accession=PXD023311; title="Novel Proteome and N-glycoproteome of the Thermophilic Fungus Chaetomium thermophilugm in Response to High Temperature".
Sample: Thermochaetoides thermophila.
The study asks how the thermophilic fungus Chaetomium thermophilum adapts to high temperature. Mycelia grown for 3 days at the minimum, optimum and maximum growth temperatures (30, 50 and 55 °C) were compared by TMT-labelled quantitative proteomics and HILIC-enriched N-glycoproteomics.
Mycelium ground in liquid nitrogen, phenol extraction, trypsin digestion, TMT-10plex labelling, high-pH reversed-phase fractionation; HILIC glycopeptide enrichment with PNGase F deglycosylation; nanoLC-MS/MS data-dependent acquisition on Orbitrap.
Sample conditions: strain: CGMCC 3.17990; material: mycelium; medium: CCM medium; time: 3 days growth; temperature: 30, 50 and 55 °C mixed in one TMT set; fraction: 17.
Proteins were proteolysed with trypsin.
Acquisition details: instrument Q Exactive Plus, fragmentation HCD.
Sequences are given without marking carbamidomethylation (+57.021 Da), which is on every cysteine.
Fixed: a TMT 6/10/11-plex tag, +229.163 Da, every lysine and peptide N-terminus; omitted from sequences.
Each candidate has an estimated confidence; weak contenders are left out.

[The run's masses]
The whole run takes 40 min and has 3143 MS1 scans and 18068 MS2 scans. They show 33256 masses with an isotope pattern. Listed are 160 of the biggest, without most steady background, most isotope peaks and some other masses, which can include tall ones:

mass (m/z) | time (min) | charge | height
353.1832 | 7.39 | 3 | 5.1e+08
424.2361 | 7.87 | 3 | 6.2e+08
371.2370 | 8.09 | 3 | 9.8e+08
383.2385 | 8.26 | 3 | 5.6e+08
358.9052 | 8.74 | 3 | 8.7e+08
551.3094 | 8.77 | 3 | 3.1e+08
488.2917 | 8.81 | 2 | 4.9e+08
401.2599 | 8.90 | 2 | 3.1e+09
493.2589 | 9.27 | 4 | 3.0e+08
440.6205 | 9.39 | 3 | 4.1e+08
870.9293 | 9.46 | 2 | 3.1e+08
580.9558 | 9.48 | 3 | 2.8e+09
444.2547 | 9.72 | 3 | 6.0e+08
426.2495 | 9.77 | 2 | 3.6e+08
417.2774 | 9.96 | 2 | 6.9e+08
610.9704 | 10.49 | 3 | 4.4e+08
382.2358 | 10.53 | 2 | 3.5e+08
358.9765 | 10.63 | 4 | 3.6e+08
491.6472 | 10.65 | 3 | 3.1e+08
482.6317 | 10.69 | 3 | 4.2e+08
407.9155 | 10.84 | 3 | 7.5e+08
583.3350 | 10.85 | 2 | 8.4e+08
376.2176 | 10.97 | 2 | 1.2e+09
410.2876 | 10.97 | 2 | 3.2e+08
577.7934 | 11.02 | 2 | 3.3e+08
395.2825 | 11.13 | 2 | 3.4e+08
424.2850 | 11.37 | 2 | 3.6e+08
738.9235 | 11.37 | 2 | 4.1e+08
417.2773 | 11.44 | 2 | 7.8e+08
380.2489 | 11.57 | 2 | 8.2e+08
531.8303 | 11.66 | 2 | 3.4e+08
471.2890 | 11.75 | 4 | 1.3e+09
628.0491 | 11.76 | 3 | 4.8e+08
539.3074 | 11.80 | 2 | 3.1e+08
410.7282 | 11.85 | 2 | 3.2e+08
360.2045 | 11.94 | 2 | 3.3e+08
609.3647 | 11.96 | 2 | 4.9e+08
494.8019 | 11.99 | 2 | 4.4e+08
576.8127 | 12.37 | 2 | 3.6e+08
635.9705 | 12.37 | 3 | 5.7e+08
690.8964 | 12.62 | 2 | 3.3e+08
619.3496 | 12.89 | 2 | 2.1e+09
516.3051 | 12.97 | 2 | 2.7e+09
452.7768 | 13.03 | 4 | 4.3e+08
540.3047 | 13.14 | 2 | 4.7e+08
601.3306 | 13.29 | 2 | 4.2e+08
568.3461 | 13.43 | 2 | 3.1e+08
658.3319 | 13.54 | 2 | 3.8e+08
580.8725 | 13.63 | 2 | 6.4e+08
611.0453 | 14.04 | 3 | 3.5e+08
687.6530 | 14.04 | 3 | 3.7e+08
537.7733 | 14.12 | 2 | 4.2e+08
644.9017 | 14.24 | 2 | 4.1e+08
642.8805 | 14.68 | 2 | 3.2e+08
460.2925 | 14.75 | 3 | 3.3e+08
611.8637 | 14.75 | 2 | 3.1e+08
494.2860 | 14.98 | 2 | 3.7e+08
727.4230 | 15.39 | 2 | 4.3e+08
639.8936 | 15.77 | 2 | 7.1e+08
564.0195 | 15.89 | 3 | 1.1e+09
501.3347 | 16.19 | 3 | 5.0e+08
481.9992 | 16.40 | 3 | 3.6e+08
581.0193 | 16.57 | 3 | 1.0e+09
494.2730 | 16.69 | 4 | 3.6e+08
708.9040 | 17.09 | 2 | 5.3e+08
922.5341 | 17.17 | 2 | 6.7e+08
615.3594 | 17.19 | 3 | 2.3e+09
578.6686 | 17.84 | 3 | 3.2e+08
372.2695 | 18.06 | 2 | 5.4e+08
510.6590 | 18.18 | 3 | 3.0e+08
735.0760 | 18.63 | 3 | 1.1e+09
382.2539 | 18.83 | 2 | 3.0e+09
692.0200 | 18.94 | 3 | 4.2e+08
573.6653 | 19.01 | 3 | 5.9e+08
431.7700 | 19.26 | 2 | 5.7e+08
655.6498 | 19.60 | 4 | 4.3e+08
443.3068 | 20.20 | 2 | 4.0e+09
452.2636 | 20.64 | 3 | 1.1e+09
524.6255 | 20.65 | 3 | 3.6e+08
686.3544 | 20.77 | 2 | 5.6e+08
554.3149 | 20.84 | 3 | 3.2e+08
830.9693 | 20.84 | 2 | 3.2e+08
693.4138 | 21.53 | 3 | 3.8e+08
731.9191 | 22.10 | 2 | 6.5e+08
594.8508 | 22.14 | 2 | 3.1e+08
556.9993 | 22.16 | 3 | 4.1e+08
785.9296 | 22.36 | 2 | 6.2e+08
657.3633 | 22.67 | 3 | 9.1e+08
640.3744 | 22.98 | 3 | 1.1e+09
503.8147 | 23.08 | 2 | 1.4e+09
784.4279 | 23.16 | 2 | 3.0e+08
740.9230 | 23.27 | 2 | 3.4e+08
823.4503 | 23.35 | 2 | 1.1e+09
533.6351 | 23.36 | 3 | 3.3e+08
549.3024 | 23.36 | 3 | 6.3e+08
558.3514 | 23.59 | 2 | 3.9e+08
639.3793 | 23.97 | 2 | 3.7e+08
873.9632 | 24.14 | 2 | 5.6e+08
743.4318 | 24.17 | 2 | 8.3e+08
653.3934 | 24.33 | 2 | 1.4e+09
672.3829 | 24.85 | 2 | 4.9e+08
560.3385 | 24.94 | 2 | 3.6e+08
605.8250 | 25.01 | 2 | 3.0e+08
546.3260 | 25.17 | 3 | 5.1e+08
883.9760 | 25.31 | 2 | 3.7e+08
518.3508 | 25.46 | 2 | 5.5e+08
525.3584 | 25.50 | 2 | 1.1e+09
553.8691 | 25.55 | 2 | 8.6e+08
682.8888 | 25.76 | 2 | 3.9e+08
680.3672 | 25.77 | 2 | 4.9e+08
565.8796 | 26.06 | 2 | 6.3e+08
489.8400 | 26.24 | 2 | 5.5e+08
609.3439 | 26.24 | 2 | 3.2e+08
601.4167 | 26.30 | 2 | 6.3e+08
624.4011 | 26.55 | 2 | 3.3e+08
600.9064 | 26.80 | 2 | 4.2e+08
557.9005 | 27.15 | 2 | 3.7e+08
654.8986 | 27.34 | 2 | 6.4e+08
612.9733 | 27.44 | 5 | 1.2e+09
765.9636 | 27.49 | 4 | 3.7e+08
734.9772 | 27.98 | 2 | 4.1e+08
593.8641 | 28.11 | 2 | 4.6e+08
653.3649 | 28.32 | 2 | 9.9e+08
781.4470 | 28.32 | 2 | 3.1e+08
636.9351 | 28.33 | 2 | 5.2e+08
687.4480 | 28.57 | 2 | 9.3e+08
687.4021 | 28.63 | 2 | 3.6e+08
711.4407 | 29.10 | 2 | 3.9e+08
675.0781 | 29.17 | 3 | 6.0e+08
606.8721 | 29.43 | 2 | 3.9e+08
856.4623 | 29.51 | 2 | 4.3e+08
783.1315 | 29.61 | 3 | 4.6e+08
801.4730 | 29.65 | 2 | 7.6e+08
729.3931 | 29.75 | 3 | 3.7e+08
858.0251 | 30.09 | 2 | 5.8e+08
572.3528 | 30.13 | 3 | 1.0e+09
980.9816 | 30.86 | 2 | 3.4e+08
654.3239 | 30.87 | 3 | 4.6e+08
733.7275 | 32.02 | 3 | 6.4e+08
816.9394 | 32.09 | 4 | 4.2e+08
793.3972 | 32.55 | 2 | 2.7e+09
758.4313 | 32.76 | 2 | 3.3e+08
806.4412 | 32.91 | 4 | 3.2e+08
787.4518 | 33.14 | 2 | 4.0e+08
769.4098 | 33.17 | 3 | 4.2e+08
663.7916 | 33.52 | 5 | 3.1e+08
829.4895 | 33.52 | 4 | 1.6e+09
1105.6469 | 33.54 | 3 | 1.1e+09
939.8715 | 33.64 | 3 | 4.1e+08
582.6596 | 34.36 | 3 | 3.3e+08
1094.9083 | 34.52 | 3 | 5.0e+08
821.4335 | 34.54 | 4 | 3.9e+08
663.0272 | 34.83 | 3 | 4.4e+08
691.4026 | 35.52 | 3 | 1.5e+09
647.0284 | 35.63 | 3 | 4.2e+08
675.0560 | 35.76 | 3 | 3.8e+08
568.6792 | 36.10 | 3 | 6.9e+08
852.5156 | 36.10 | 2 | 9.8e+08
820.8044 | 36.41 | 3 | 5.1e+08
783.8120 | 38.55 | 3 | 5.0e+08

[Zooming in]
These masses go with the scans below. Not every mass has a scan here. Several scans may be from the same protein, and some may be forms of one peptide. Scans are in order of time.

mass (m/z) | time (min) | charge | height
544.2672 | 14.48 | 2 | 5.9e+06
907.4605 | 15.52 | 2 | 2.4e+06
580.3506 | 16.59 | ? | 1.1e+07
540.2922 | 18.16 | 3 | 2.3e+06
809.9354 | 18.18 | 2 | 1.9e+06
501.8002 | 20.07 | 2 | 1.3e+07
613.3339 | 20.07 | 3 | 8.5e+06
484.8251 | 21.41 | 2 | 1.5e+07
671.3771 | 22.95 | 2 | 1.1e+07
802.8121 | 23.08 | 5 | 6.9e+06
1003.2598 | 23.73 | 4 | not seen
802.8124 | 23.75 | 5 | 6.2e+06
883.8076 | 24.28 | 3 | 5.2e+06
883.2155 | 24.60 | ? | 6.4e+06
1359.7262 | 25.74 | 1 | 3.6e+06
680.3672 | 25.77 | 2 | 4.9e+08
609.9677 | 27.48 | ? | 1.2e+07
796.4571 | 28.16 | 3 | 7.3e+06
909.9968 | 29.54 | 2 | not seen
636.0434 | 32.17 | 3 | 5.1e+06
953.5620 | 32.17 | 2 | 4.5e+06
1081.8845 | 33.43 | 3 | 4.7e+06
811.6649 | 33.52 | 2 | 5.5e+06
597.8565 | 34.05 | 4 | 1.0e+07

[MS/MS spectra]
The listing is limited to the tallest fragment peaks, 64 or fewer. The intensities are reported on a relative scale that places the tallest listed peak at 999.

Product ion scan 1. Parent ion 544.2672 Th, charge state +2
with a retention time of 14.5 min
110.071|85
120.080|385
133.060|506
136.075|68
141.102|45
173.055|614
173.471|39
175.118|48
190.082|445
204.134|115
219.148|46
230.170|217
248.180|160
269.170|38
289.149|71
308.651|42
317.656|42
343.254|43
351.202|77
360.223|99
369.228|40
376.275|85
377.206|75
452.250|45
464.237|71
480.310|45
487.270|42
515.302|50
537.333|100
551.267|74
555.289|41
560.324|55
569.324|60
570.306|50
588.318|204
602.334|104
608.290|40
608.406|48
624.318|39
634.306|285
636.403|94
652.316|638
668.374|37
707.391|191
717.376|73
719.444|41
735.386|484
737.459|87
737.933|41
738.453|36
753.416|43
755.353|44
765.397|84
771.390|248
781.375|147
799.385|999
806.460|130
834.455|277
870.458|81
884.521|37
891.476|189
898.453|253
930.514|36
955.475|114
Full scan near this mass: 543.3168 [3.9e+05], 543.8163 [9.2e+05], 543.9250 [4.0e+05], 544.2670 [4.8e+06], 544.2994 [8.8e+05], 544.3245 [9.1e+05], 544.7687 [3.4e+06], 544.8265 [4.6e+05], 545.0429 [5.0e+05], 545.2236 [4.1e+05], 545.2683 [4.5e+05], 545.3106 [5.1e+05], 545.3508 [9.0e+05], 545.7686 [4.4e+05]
Proposed peptide: M(ox)SSTFVGN
Estimated probability: 99%
Ion assignments:
133.06	y1
190.08	y2
289.15	y3
377.21	b1
464.24	b2
551.27	b3
652.32	b4
799.39	b5
898.45	b6
955.48	b7
173.06	y2-NH3
487.27	b3-CH4SO
588.32	b4-CH4SO
634.31	b4-H2O
735.39	b5-CH4SO
781.38	b5-H2O
834.46	b6-CH4SO
891.48	b7-CH4SO
624.32	a4
771.39	a5
870.46	a6
120.08	immonium F
230.17	tag ion

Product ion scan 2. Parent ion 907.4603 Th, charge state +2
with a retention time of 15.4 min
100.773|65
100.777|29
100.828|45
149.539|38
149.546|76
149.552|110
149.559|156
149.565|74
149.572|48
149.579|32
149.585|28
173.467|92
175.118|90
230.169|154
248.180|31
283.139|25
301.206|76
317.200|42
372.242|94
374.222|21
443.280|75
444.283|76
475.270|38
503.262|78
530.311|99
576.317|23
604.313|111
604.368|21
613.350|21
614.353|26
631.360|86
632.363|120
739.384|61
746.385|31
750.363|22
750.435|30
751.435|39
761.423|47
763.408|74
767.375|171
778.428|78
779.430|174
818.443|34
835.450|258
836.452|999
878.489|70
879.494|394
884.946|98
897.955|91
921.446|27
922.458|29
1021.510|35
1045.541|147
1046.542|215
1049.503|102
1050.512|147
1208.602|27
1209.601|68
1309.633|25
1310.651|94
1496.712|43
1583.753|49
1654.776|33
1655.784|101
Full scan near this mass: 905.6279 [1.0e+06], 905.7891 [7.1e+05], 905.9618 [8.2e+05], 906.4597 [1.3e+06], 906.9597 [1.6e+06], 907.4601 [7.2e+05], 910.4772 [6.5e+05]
Proposed peptide: SGETYPGQPYTGAVR at M+2
Estimated probability: 99%
Ion assignments:
175.12	y1
763.41	y7
1045.54	y10
1208.60	y11
317.20	b1
374.22	b2
503.26	b3
604.31	b4
767.38	b5
921.45	b7
1049.50	b8
1309.63	b10
746.39	y7-NH3
475.27	a3
576.32	a4
739.38	a5
1021.51	a8
897.96	p-NH3^2
230.17	tag ion
1046.54	y10+i
1050.51	b8+i
1209.60	y11+i

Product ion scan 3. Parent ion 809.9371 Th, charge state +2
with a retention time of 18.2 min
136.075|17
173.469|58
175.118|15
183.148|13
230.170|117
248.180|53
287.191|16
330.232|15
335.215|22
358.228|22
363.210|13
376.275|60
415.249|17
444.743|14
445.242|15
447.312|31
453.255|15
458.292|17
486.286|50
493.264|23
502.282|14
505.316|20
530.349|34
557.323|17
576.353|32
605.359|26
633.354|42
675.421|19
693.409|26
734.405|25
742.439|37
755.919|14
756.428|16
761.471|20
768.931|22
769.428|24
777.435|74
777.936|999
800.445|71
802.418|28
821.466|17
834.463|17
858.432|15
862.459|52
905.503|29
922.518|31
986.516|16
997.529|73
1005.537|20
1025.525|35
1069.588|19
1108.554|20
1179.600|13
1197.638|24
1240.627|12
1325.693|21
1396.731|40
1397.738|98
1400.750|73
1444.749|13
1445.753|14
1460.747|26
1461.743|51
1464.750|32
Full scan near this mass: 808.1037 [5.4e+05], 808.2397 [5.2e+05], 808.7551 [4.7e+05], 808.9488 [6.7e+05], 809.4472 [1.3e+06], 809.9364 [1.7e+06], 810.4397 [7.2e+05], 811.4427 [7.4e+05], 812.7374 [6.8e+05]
Proposed peptide: GAGAFTQYM(ox)AK
Estimated probability: 90%
Ion assignments:
376.28	y1
447.31	y2
986.52	y6
287.19	b1
358.23	b2
415.25	b3
486.29	b4
633.35	b5
734.41	b6
862.46	b7
1025.53	b8
530.35	y3-CH4SO
693.41	y4-CH4SO
821.47	y5-CH4SO
922.52	y6-CH4SO
1069.59	y7-CH4SO
1197.64	y9-CH4SO
1108.55	b9-CH4SO
1179.60	b10-CH4SO
330.23	a2
458.29	a4
605.36	a5
834.46	a7
997.53	a8
777.94	p-CH4SO^2
136.08	immonium Y
230.17	tag ion

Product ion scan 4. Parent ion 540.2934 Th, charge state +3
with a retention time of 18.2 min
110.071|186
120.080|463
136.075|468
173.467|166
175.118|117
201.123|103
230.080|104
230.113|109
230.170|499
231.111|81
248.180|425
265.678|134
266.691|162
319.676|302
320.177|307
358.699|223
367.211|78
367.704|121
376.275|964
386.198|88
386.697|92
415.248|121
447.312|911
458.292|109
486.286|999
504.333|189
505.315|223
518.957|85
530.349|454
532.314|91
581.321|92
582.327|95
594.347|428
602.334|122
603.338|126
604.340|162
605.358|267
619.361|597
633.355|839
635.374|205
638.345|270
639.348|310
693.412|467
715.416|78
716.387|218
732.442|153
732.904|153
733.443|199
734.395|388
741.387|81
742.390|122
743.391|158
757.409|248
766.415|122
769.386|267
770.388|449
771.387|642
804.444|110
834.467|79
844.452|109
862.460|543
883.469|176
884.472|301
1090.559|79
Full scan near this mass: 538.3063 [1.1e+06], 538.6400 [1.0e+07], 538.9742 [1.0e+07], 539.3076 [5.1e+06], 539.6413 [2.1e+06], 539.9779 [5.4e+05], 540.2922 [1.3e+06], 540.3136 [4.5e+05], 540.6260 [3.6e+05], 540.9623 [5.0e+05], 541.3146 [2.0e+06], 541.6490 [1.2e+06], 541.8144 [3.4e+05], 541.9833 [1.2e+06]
Same neutral mass as scan 3, in a different charge state and at about the same time. Shared peaks include that scan's b3, b4, b5, b6, b7, y1 and y2.
Proposed peptide: GAGAFTQYM(ox)AK
Estimated probability: 99%
Ion assignments:
376.28	y1
447.31	y2
594.35	y3
757.41	y4
415.25	b3
486.29	b4
633.36	b5
734.40	b6
862.46	b7
530.35	y3-CH4SO
693.41	y4-CH4SO
716.39	b6-H2O
844.45	b7-H2O
458.29	a4
605.36	a5
834.47	a7
518.96	p-CH4SO^3
120.08	immonium F
136.08	immonium Y
230.17	tag ion

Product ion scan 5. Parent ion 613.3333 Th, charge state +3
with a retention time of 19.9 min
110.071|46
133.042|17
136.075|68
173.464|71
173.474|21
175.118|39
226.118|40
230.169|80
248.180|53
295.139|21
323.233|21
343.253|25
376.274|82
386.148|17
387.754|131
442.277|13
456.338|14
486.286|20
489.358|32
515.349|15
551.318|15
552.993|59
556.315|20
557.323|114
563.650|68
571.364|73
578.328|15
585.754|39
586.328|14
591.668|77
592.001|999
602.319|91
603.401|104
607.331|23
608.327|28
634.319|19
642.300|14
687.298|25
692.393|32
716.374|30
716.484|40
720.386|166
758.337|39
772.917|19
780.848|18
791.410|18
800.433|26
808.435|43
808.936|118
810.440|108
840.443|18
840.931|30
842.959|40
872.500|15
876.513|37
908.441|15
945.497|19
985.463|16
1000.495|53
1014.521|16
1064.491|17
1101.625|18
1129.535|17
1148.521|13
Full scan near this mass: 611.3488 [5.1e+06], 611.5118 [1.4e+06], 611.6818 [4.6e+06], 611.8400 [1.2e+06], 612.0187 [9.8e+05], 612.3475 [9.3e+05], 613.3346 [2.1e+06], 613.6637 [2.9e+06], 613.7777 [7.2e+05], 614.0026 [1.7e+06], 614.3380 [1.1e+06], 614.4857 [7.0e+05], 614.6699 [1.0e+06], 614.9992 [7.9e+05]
Proposed peptide: LLDM(ox)CADELKR
Estimated probability: 90%
Ion assignments:
175.12	y1
323.23	y3^2
387.75	y4^2
634.32	y8^2
343.25	b1
456.34	b2
571.36	b3
1064.49	b7
515.35	y2-NH3
872.50	y5-NH3
602.32	y8-CH4SO^2
1000.50	b7-CH4SO
1129.54	b8-CH4SO
592.00	p-CH4SO^3
607.33	p-H2O^3
133.04	immonium C(cam)
230.17	tag ion

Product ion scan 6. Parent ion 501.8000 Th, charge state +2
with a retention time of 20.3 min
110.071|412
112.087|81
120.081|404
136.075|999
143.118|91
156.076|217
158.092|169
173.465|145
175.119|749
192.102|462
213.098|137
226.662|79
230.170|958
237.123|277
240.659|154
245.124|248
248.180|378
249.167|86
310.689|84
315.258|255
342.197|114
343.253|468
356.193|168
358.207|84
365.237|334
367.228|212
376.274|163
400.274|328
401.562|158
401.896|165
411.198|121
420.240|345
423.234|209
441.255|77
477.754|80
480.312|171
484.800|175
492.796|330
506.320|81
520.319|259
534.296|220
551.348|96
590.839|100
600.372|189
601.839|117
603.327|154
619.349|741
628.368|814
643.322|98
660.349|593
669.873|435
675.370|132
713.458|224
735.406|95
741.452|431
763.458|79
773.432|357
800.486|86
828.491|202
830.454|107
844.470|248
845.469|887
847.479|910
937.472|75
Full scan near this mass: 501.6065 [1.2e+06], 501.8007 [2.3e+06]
Proposed peptide: LGPMLSR
Estimated probability: 80%
Ion assignments:
175.12	y1
603.33	y5
660.35	y6
343.25	b1
400.27	b2
628.37	b4
741.45	b5
828.49	b6
158.09	y1-NH3
245.12	y2-NH3
358.21	y3-NH3
643.32	y6-NH3
315.26	a1
600.37	a4
713.46	a5
800.49	a6
492.80	p-H2O^2
112.09	immonium R-NH3
230.17	tag ion

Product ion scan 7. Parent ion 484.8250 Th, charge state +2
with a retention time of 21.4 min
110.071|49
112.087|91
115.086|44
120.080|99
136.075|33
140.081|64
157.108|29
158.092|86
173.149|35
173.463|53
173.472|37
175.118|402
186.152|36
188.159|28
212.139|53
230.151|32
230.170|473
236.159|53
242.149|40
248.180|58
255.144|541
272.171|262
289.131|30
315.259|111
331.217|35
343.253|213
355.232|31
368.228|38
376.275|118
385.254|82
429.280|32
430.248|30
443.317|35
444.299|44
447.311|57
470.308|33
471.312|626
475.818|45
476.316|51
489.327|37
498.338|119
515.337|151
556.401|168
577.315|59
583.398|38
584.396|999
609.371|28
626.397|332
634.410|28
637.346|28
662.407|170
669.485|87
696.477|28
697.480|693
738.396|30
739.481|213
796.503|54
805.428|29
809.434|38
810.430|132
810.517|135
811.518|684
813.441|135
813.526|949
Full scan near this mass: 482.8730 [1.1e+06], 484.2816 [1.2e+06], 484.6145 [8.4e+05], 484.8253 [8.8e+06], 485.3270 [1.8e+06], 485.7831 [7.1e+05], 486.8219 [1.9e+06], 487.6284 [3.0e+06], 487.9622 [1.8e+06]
Proposed peptide: unassigned

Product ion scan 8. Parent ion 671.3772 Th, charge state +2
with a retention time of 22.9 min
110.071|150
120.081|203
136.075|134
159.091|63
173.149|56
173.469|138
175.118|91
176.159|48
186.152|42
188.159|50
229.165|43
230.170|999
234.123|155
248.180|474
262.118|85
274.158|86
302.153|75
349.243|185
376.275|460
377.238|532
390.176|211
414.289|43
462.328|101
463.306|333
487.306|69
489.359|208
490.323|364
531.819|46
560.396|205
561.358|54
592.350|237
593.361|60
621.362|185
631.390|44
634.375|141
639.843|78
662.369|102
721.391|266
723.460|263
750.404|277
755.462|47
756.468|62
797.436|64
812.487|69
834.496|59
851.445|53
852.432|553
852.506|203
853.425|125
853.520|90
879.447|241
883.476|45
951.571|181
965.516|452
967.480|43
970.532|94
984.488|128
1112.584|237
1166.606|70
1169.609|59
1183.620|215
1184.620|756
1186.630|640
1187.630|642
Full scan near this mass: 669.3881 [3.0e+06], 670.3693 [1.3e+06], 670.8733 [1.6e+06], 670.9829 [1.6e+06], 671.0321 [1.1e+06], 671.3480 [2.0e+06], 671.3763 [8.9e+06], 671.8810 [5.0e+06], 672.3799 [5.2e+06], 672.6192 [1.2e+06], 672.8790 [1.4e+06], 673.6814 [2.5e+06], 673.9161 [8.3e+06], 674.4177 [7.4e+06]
Proposed peptide: FIMEESK
Estimated probability: 99%
Ion assignments:
376.28	y1
463.31	y2
592.35	y3
721.39	y4
852.43	y5
965.52	y6
377.24	b1
490.32	b2
621.36	b3
750.40	b4
879.45	b5
349.24	a1
462.33	a2
593.36	a3
662.37	p-H2O^2
120.08	immonium F
230.17	tag ion

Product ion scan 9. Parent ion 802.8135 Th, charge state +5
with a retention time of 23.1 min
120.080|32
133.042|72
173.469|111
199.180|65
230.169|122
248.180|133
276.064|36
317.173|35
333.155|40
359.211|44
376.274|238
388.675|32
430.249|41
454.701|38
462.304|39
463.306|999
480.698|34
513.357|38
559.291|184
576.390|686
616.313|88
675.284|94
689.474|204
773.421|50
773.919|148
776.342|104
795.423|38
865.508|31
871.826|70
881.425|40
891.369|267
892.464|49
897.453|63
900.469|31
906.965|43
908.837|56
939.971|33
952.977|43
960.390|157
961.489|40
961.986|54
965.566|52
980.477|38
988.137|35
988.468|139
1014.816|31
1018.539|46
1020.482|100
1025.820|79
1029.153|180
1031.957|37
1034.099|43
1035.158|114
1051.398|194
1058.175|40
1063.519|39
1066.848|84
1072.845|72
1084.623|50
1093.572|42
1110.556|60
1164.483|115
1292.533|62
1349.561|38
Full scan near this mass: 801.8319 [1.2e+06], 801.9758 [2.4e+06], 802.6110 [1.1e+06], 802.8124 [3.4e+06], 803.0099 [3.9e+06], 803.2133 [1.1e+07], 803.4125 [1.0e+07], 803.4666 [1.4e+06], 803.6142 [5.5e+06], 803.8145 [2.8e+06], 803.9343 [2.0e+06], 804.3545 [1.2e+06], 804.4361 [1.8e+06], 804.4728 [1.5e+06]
Proposed peptide: EAEGCDCLQGFQITHSLGGGTGAGM(ox)GTLLISKIR at M+1
Estimated probability: 90%
Ion assignments:
359.21	b1
430.25	b2
559.29	b3
616.31	b4
776.34	b5
891.37	b6
1051.40	b7
1164.48	b8
1292.53	b9
1349.56	b10
1031.96	b16^2
120.08	immonium F
133.04	immonium C(cam)
230.17	tag ion

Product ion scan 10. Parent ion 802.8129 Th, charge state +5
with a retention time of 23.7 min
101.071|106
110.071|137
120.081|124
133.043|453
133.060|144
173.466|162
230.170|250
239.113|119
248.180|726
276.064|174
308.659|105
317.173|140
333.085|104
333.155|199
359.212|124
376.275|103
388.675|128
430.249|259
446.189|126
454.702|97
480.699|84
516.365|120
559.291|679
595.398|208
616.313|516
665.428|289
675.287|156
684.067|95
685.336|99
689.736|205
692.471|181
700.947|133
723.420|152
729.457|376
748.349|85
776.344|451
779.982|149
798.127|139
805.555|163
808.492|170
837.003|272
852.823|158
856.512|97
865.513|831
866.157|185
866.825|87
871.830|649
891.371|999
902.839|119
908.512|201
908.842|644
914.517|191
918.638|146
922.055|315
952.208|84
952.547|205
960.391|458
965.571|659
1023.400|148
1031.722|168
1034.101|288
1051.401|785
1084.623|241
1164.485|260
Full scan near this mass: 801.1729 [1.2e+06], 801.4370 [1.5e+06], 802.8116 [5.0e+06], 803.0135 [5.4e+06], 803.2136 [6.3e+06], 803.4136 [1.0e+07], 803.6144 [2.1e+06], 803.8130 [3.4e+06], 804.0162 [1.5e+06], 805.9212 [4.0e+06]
Proposed peptide: EAEGCDCLQGFQITHSLGGGTGAGM(ox)GTLLISKIR at M+1
Estimated probability: 60%
Ion assignments:
359.21	b1
430.25	b2
559.29	b3
616.31	b4
776.34	b5
891.37	b6
1051.40	b7
1164.49	b8
908.51	y17-H2O^2
748.35	a5
1023.40	a7
333.09	internal-GCD
333.16	internal-QGF
101.07	immonium Q
110.07	immonium H
120.08	immonium F
133.04	immonium C(cam)
230.17	tag ion

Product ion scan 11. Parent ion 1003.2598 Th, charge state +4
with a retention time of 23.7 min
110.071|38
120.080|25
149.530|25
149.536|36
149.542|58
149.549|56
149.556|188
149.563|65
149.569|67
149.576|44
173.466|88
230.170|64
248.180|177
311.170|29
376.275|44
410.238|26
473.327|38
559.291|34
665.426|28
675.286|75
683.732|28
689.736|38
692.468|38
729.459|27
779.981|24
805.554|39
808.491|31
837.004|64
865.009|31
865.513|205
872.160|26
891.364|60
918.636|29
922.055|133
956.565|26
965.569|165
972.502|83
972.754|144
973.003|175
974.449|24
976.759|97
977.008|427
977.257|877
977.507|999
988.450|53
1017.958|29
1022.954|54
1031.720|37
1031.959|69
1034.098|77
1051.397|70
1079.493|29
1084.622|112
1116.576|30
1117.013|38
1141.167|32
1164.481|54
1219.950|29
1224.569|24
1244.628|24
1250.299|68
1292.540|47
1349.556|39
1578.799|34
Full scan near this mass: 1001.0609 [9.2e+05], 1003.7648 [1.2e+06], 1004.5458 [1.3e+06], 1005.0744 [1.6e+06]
Proposed peptide: EAEGCDCLQGFQITHSLGGGTGAGM(ox)GTLLISKIR at M+1
Estimated probability: 90%
Ion assignments:
559.29	b3
891.36	b6
1051.40	b7
1164.48	b8
1292.54	b9
1349.56	b10
988.45	b15^2
1031.96	b16^2
1117.01	b18^2
1022.95	b16-H2O^2
1079.49	b17-H2O^2
110.07	immonium H
120.08	immonium F
230.17	tag ion

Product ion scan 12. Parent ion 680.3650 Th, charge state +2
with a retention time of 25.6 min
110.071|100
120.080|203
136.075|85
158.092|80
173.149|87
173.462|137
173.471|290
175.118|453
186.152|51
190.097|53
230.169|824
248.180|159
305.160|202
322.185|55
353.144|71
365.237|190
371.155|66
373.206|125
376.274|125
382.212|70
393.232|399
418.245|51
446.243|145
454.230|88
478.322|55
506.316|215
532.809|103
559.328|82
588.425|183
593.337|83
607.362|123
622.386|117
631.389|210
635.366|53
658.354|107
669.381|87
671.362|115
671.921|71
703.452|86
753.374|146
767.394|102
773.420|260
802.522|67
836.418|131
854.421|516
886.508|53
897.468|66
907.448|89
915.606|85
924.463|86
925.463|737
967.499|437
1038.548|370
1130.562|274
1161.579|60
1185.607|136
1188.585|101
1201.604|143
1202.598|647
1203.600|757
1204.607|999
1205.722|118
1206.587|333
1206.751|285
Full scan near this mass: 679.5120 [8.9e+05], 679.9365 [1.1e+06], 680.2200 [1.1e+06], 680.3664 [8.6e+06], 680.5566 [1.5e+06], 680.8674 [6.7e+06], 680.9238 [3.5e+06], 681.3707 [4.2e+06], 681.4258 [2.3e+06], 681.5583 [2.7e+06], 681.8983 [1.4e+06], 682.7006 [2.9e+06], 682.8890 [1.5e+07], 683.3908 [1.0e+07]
Proposed peptide: YLTCSAIFR
Estimated probability: 99%
Ion assignments:
175.12	y1
322.19	y2
593.34	y5
753.37	y6
967.50	y8
393.23	b1
506.32	b2
607.36	b3
767.39	b4
854.42	b5
925.46	b6
1038.55	b7
1185.61	b8
158.09	y1-NH3
305.16	y2-NH3
418.25	y3-NH3
836.42	b5-H2O
907.45	b6-H2O
365.24	a1
478.32	a2
897.47	a6
671.36	p-H2O^2
120.08	immonium F
136.08	immonium Y
230.17	tag ion

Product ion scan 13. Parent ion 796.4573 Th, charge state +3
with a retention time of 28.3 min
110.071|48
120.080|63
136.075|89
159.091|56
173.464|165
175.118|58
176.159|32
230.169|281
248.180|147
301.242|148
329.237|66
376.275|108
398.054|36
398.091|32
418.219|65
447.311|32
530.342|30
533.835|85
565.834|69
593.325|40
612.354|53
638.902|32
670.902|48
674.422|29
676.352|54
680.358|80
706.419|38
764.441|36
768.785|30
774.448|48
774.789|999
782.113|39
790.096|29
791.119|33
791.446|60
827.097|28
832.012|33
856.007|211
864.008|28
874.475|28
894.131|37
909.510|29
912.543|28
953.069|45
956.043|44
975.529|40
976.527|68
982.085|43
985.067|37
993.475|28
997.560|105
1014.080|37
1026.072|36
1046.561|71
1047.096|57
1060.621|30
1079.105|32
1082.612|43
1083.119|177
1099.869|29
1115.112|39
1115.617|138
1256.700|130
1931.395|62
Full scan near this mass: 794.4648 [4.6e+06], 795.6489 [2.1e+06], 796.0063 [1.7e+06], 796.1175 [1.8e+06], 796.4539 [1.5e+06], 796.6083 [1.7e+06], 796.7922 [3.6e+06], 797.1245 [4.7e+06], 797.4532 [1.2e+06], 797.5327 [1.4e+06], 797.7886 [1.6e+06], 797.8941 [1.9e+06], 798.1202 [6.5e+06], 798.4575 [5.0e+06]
Proposed peptide: VM(ox)AEPKPIATLTLEGWR at M+1
Estimated probability: 99%
Ion assignments:
175.12	y1
418.22	y3
874.48	y7
975.53	y8
1046.56	y9
1256.70	y11
856.01	y13^2
956.04	y15^2
329.24	b1
676.35	b4
565.83	b6^2
670.90	b8^2
706.42	b9^2
864.01	b12^2
985.07	b14^2
612.35	b4-CH4SO
301.24	a1
774.79	p-CH4SO^3
159.09	immonium W
230.17	tag ion
976.53	y8+i

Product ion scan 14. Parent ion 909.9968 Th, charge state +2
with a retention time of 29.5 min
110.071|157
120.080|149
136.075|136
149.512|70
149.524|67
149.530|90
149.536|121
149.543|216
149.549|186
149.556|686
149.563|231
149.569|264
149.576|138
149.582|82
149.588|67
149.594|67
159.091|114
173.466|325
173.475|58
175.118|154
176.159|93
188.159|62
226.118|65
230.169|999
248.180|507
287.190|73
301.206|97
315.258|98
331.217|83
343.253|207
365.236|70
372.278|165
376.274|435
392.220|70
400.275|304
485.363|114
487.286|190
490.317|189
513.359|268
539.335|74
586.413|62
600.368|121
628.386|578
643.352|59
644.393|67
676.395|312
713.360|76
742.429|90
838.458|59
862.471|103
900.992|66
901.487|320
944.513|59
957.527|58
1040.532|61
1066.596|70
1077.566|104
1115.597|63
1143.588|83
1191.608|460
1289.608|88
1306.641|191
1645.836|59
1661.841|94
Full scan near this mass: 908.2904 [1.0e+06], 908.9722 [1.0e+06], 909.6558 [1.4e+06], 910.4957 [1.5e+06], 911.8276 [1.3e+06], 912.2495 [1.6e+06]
Proposed peptide: GLIN(deam)NNTWWNK
Estimated probability: 99%
Ion assignments:
376.27	y1
490.32	y2
676.40	y3
862.47	y4
1077.57	y6
1191.61	y7
1306.64	y8
287.19	b1
400.28	b2
513.36	b3
628.39	b4
742.43	b5
957.53	b7
1143.59	b8
1289.61	y8-NH3
838.46	b6-H2O
372.28	a2
485.36	a3
1115.60	a8
900.99	p-H2O^2
901.49	p-NH3^2
159.09	immonium W
230.17	tag ion

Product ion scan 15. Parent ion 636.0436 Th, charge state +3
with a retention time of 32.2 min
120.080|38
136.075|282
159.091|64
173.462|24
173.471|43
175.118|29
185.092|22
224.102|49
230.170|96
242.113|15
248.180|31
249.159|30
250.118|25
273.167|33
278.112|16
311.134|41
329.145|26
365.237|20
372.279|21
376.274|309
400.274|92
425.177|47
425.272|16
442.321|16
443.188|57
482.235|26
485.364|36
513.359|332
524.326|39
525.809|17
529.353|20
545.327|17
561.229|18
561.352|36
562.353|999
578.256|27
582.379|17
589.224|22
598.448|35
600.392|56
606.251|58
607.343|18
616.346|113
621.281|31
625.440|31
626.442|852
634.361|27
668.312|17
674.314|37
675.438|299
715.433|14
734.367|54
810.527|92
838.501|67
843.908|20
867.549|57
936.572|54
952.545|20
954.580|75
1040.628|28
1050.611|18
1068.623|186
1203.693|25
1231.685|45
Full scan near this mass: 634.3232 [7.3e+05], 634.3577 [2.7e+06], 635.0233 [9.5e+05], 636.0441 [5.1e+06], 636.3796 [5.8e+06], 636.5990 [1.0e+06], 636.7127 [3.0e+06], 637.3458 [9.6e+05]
Proposed peptide: GLILPSGSNYIWK
Estimated probability: 99%
Ion assignments:
376.27	y1
562.35	y2
675.44	y3
838.50	y4
952.55	y5
400.27	b2
513.36	b3
626.44	b4
810.53	b6
867.55	b7
954.58	b8
1068.62	b9
1231.69	b10
545.33	y2-NH3
273.17	y2-NH3^2
936.57	b8-H2O
1050.61	b9-H2O
372.28	a2
485.36	a3
598.45	a4
1040.63	a9
1203.69	a10
185.09	internal-PS
224.10	internal-PSG-H2O
242.11	internal-PSG
250.12	internal-NY-CO
278.11	internal-NY
329.15	internal-PSGS
443.19	internal-PSGSN
606.25	internal-PSGSNY
136.08	immonium Y
159.09	immonium W
230.17	tag ion

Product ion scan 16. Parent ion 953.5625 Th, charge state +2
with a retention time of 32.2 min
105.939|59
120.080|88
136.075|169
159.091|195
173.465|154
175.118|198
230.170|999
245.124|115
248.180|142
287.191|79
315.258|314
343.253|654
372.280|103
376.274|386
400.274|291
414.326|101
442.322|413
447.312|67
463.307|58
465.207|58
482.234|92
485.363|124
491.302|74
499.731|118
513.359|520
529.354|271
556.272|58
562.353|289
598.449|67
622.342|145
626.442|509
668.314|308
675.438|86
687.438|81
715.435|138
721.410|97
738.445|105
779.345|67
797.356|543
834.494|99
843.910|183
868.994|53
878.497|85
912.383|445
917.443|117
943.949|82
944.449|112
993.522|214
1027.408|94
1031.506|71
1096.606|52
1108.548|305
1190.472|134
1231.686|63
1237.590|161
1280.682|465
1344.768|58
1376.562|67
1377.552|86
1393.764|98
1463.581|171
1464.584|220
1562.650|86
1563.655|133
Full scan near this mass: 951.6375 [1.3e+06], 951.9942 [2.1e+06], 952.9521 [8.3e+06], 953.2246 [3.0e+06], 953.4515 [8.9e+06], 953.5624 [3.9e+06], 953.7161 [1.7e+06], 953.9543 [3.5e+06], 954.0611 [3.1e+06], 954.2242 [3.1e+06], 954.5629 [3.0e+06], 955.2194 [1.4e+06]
Same neutral mass as scan 15, in a different charge state and at about the same time. Shared peaks include that scan's b2, b3, b4, b10, y1, y2 and y3.
Proposed peptide: GLILPSGSNYIWK
Estimated probability: 99%
Ion assignments:
376.27	y1
562.35	y2
675.44	y3
1096.61	y7
1280.68	y9
1393.76	y10
287.19	b1
400.27	b2
513.36	b3
626.44	b4
1231.69	b10
1344.77	b11
372.28	a2
485.36	a3
598.45	a4
136.08	immonium Y
159.09	immonium W
230.17	tag ion

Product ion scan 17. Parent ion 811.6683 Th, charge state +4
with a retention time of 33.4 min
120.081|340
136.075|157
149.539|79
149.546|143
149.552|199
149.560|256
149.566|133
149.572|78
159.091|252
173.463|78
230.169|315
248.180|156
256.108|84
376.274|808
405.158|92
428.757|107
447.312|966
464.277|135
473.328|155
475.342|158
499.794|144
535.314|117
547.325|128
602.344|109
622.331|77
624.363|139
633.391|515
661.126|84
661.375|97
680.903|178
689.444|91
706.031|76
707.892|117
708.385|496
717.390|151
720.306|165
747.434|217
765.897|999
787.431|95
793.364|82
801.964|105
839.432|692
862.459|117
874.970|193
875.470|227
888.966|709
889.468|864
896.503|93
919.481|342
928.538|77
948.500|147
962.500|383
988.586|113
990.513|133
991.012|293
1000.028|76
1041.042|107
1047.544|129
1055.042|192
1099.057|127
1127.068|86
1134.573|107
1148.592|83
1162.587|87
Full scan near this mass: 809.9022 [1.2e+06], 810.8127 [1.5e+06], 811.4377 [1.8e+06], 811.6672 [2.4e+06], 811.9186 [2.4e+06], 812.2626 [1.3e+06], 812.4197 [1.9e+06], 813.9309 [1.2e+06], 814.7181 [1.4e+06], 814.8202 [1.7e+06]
Proposed peptide: AGPFGQLFRPDN(deam)FVFGQSGAGNNWAK at M+2
Estimated probability: 90%
Ion assignments:
376.27	y1
447.31	y2
633.39	y3
747.43	y4
602.34	b4
787.43	b6
708.39	b11^2
765.90	b12^2
839.43	b13^2
888.97	b14^2
962.50	b15^2
991.01	b16^2
1055.04	b17^2
1127.07	b19^2
1162.59	b20^2
120.08	immonium F
159.09	immonium W
230.17	tag ion
889.47	b14^2+i

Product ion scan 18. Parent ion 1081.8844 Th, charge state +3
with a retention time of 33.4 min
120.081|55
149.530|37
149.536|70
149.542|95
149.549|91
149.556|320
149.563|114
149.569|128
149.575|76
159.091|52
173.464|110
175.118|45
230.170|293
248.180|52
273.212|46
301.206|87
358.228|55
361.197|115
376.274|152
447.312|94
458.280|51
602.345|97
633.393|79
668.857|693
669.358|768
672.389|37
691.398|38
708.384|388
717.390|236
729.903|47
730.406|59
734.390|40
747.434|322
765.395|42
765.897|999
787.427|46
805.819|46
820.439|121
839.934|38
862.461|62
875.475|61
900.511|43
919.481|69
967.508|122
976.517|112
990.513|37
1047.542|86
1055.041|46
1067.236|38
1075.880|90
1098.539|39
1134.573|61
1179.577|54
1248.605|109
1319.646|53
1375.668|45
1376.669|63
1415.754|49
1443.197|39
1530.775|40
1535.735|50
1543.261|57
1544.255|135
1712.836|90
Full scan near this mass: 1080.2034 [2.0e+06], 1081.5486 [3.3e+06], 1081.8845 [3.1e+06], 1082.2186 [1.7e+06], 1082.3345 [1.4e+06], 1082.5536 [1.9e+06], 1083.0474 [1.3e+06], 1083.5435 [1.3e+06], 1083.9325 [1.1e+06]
Proposed peptide: AGPFGQLFRPDNFVFGQSGAGN(deam)NWAK at M+2
Estimated probability: 90%
Ion assignments:
376.27	y1
447.31	y2
633.39	y3
747.43	y4
862.46	y5
919.48	y6
990.51	y7
1047.54	y8
1134.57	y9
1319.65	y11
1712.84	y14
301.21	b1
358.23	b2
602.35	b4
787.43	b6
900.51	b7
1415.75	b11
708.38	b11^2
765.40	b12^2
730.41	y4-NH3
273.21	a1
120.08	immonium F
159.09	immonium W
230.17	tag ion
765.90	b12^2+i

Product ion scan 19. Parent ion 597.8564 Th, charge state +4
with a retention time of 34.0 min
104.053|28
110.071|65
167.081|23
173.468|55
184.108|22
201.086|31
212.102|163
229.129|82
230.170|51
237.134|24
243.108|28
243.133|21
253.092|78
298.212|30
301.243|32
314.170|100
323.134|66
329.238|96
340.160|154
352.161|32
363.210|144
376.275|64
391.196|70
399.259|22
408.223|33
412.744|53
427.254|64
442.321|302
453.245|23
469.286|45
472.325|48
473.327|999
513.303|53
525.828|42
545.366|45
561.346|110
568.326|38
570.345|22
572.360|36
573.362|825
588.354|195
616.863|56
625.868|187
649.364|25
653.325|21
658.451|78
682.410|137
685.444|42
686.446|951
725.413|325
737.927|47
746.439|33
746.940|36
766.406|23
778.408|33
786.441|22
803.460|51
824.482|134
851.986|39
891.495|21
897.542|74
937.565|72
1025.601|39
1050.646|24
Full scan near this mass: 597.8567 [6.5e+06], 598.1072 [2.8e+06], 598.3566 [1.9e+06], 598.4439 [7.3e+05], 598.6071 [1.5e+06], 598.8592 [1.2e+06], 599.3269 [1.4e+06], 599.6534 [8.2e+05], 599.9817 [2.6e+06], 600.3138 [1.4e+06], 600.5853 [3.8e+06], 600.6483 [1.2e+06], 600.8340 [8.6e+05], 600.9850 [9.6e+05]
Proposed peptide: VIMLPNQLEALLVHDPK
Estimated probability: 99%
Ion assignments:
376.28	y1
473.33	y2
588.35	y3
725.41	y4
363.21	y4^2
824.48	y5
412.74	y5^2
937.57	y6
469.29	y6^2
1050.65	y7
525.83	y7^2
561.35	y8^2
625.87	y9^2
682.41	y10^2
746.44	y11^2
803.46	y12^2
851.99	y13^2
568.33	y13^3
329.24	b1
442.32	b2
573.36	b3
686.45	b4
897.54	b6
1025.60	b7
570.35	y3-H2O
616.86	y9-H2O^2
737.93	y11-NH3^2
301.24	a1
545.37	a3
658.45	a4
184.11	internal-PN-CO
201.09	internal-EA
212.10	internal-PN
237.13	internal-VH
243.11	internal-NQ
243.13	internal-LE
253.09	internal-HD
298.21	internal-ALL
314.17	internal-LEA
340.16	internal-PNQ
352.16	internal-VHD
427.25	internal-LEAL
453.25	internal-LPNQ
653.33	internal-PNQLEA
104.05	immonium M
110.07	immonium H
230.17	tag ion
746.94	y11^2+i

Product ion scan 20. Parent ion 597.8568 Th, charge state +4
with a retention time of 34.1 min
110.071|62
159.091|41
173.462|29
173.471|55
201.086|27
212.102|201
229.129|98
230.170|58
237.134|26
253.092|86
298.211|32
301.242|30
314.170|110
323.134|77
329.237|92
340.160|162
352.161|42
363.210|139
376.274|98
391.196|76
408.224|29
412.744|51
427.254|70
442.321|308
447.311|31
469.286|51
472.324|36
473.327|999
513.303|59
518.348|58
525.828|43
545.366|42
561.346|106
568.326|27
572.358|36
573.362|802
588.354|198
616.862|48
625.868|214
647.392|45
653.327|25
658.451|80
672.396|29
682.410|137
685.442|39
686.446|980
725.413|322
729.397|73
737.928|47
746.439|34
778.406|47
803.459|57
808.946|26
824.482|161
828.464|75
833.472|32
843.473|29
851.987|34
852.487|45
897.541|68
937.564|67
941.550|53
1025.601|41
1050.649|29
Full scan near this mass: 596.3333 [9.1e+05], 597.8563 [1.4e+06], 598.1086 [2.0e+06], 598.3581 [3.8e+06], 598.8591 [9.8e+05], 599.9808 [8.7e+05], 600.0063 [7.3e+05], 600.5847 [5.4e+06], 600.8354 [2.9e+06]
Same precursor as scan 19 and at about the same time. The peaks in common include that scan's y7^2, y8^2, y9^2, y10^2, y11^2, y12^2, y13^2 and y13^3.
Proposed peptide: VIMLPNQLEALLVHDPK
Estimated probability: 99%
Ion assignments:
376.27	y1
473.33	y2
588.35	y3
725.41	y4
363.21	y4^2
824.48	y5
412.74	y5^2
937.56	y6
469.29	y6^2
1050.65	y7
525.83	y7^2
561.35	y8^2
625.87	y9^2
682.41	y10^2
746.44	y11^2
803.46	y12^2
851.99	y13^2
568.33	y13^3
329.24	b1
442.32	b2
573.36	b3
686.45	b4
897.54	b6
1025.60	b7
616.86	y9-H2O^2
737.93	y11-NH3^2
843.47	y13-NH3^2
301.24	a1
545.37	a3
658.45	a4
201.09	internal-EA
212.10	internal-PN
237.13	internal-VH
253.09	internal-HD
298.21	internal-ALL
314.17	internal-LEA
340.16	internal-PNQ
352.16	internal-VHD
427.25	internal-LEAL
653.33	internal-PNQLEA
110.07	immonium H
230.17	tag ion
852.49	y13^2+i

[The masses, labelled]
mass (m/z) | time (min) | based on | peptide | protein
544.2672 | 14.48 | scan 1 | M(ox)SSTFVGN | Tubulin beta chain (G0SA54)
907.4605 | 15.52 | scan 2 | SGETYPGQPYTGAVR at M+2 | Tyrosine--tRNA ligase (G0SD63)
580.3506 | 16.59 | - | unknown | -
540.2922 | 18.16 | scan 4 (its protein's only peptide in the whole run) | GAGAFTQYM(ox)AK | Peptidyl-tRNA hydrolase-like protein (G0S241) (rests on one peptide)
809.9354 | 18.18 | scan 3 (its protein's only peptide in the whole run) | GAGAFTQYM(ox)AK | Peptidyl-tRNA hydrolase-like protein (G0S241) (rests on one peptide)
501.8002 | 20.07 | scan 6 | LGPMLSR (uncertain) | Tyrosine--tRNA ligase (G0SD63), if the peptide is right
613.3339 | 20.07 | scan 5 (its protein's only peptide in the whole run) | LLDM(ox)CADELKR | Proteasome subunit beta (G0SG52) (rests on one peptide)
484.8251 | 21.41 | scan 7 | unknown | -
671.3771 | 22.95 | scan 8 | FIMEESK | Tyrosine--tRNA ligase (G0SD63)
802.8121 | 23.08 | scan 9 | EAEGCDCLQGFQITHSLGGGTGAGM(ox)GTLLISKIR at M+1 | Tubulin beta chain (G0SA54)
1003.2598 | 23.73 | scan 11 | EAEGCDCLQGFQITHSLGGGTGAGM(ox)GTLLISKIR at M+1 | Tubulin beta chain (G0SA54)
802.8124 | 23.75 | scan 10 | EAEGCDCLQGFQITHSLGGGTGAGM(ox)GTLLISKIR at M+1 (uncertain) | Tubulin beta chain (G0SA54), if the peptide is right
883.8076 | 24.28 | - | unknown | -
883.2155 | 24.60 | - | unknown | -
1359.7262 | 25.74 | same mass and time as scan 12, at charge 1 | YLTCSAIFR | Tubulin beta chain (G0SA54)
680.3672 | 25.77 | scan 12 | YLTCSAIFR | Tubulin beta chain (G0SA54)
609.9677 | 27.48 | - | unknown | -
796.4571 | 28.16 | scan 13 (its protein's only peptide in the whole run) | VM(ox)AEPKPIATLTLEGWR at M+1 | Peptidyl-tRNA hydrolase-like protein (G0S241) (rests on one peptide)
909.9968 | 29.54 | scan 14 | GLIN(deam)NNTWWNK | Tyrosine--tRNA ligase (G0SD63)
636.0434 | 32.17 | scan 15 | GLILPSGSNYIWK | Ubiquitin carboxyl-terminal hydrolase-like protein (G0S6J3)
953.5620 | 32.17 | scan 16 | GLILPSGSNYIWK | Ubiquitin carboxyl-terminal hydrolase-like protein (G0S6J3)
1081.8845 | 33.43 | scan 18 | AGPFGQLFRPDNFVFGQSGAGN(deam)NWAK at M+2 | Tubulin beta chain (G0SA54)
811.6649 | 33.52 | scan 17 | AGPFGQLFRPDN(deam)FVFGQSGAGNNWAK at M+2 | Tubulin beta chain (G0SA54)
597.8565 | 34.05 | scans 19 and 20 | VIMLPNQLEALLVHDPK | Ubiquitin carboxyl-terminal hydrolase-like protein (G0S6J3)

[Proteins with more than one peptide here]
- Scans 1, 9, 11, 12, 17 and 18: 4 peptides of Tubulin beta chain (CTHT_0041050, G0SA54, Chaetomium thermophilum). These scans cover residues 78-103, 123-156, 310-318 and 363-370 of its 447 residues. Scan 10 may belong here too.
- Scans 2, 8 and 14: 3 peptides of Tyrosine--tRNA ligase (CTHT_0059090, G0SD63, Chaetomium thermophilum). These scans cover residues 195-205, 555-569 and 591-597 of its 648 residues. Scan 6 may belong here too.
- Scans 3, 4 and 13: 2 peptides of Peptidyl-tRNA hydrolase-like protein (CTHT_0015900, G0S241, Chaetomium thermophilum). These scans cover residues 43-53 and 94-110 of its 319 residues.
- Scans 15, 16, 19 and 20: 2 peptides of Ubiquitin carboxyl-terminal hydrolase-like protein (CTHT_0026420, G0S6J3, Chaetomium thermophilum). These scans cover residues 45-61 and 763-775 of its 2887 residues.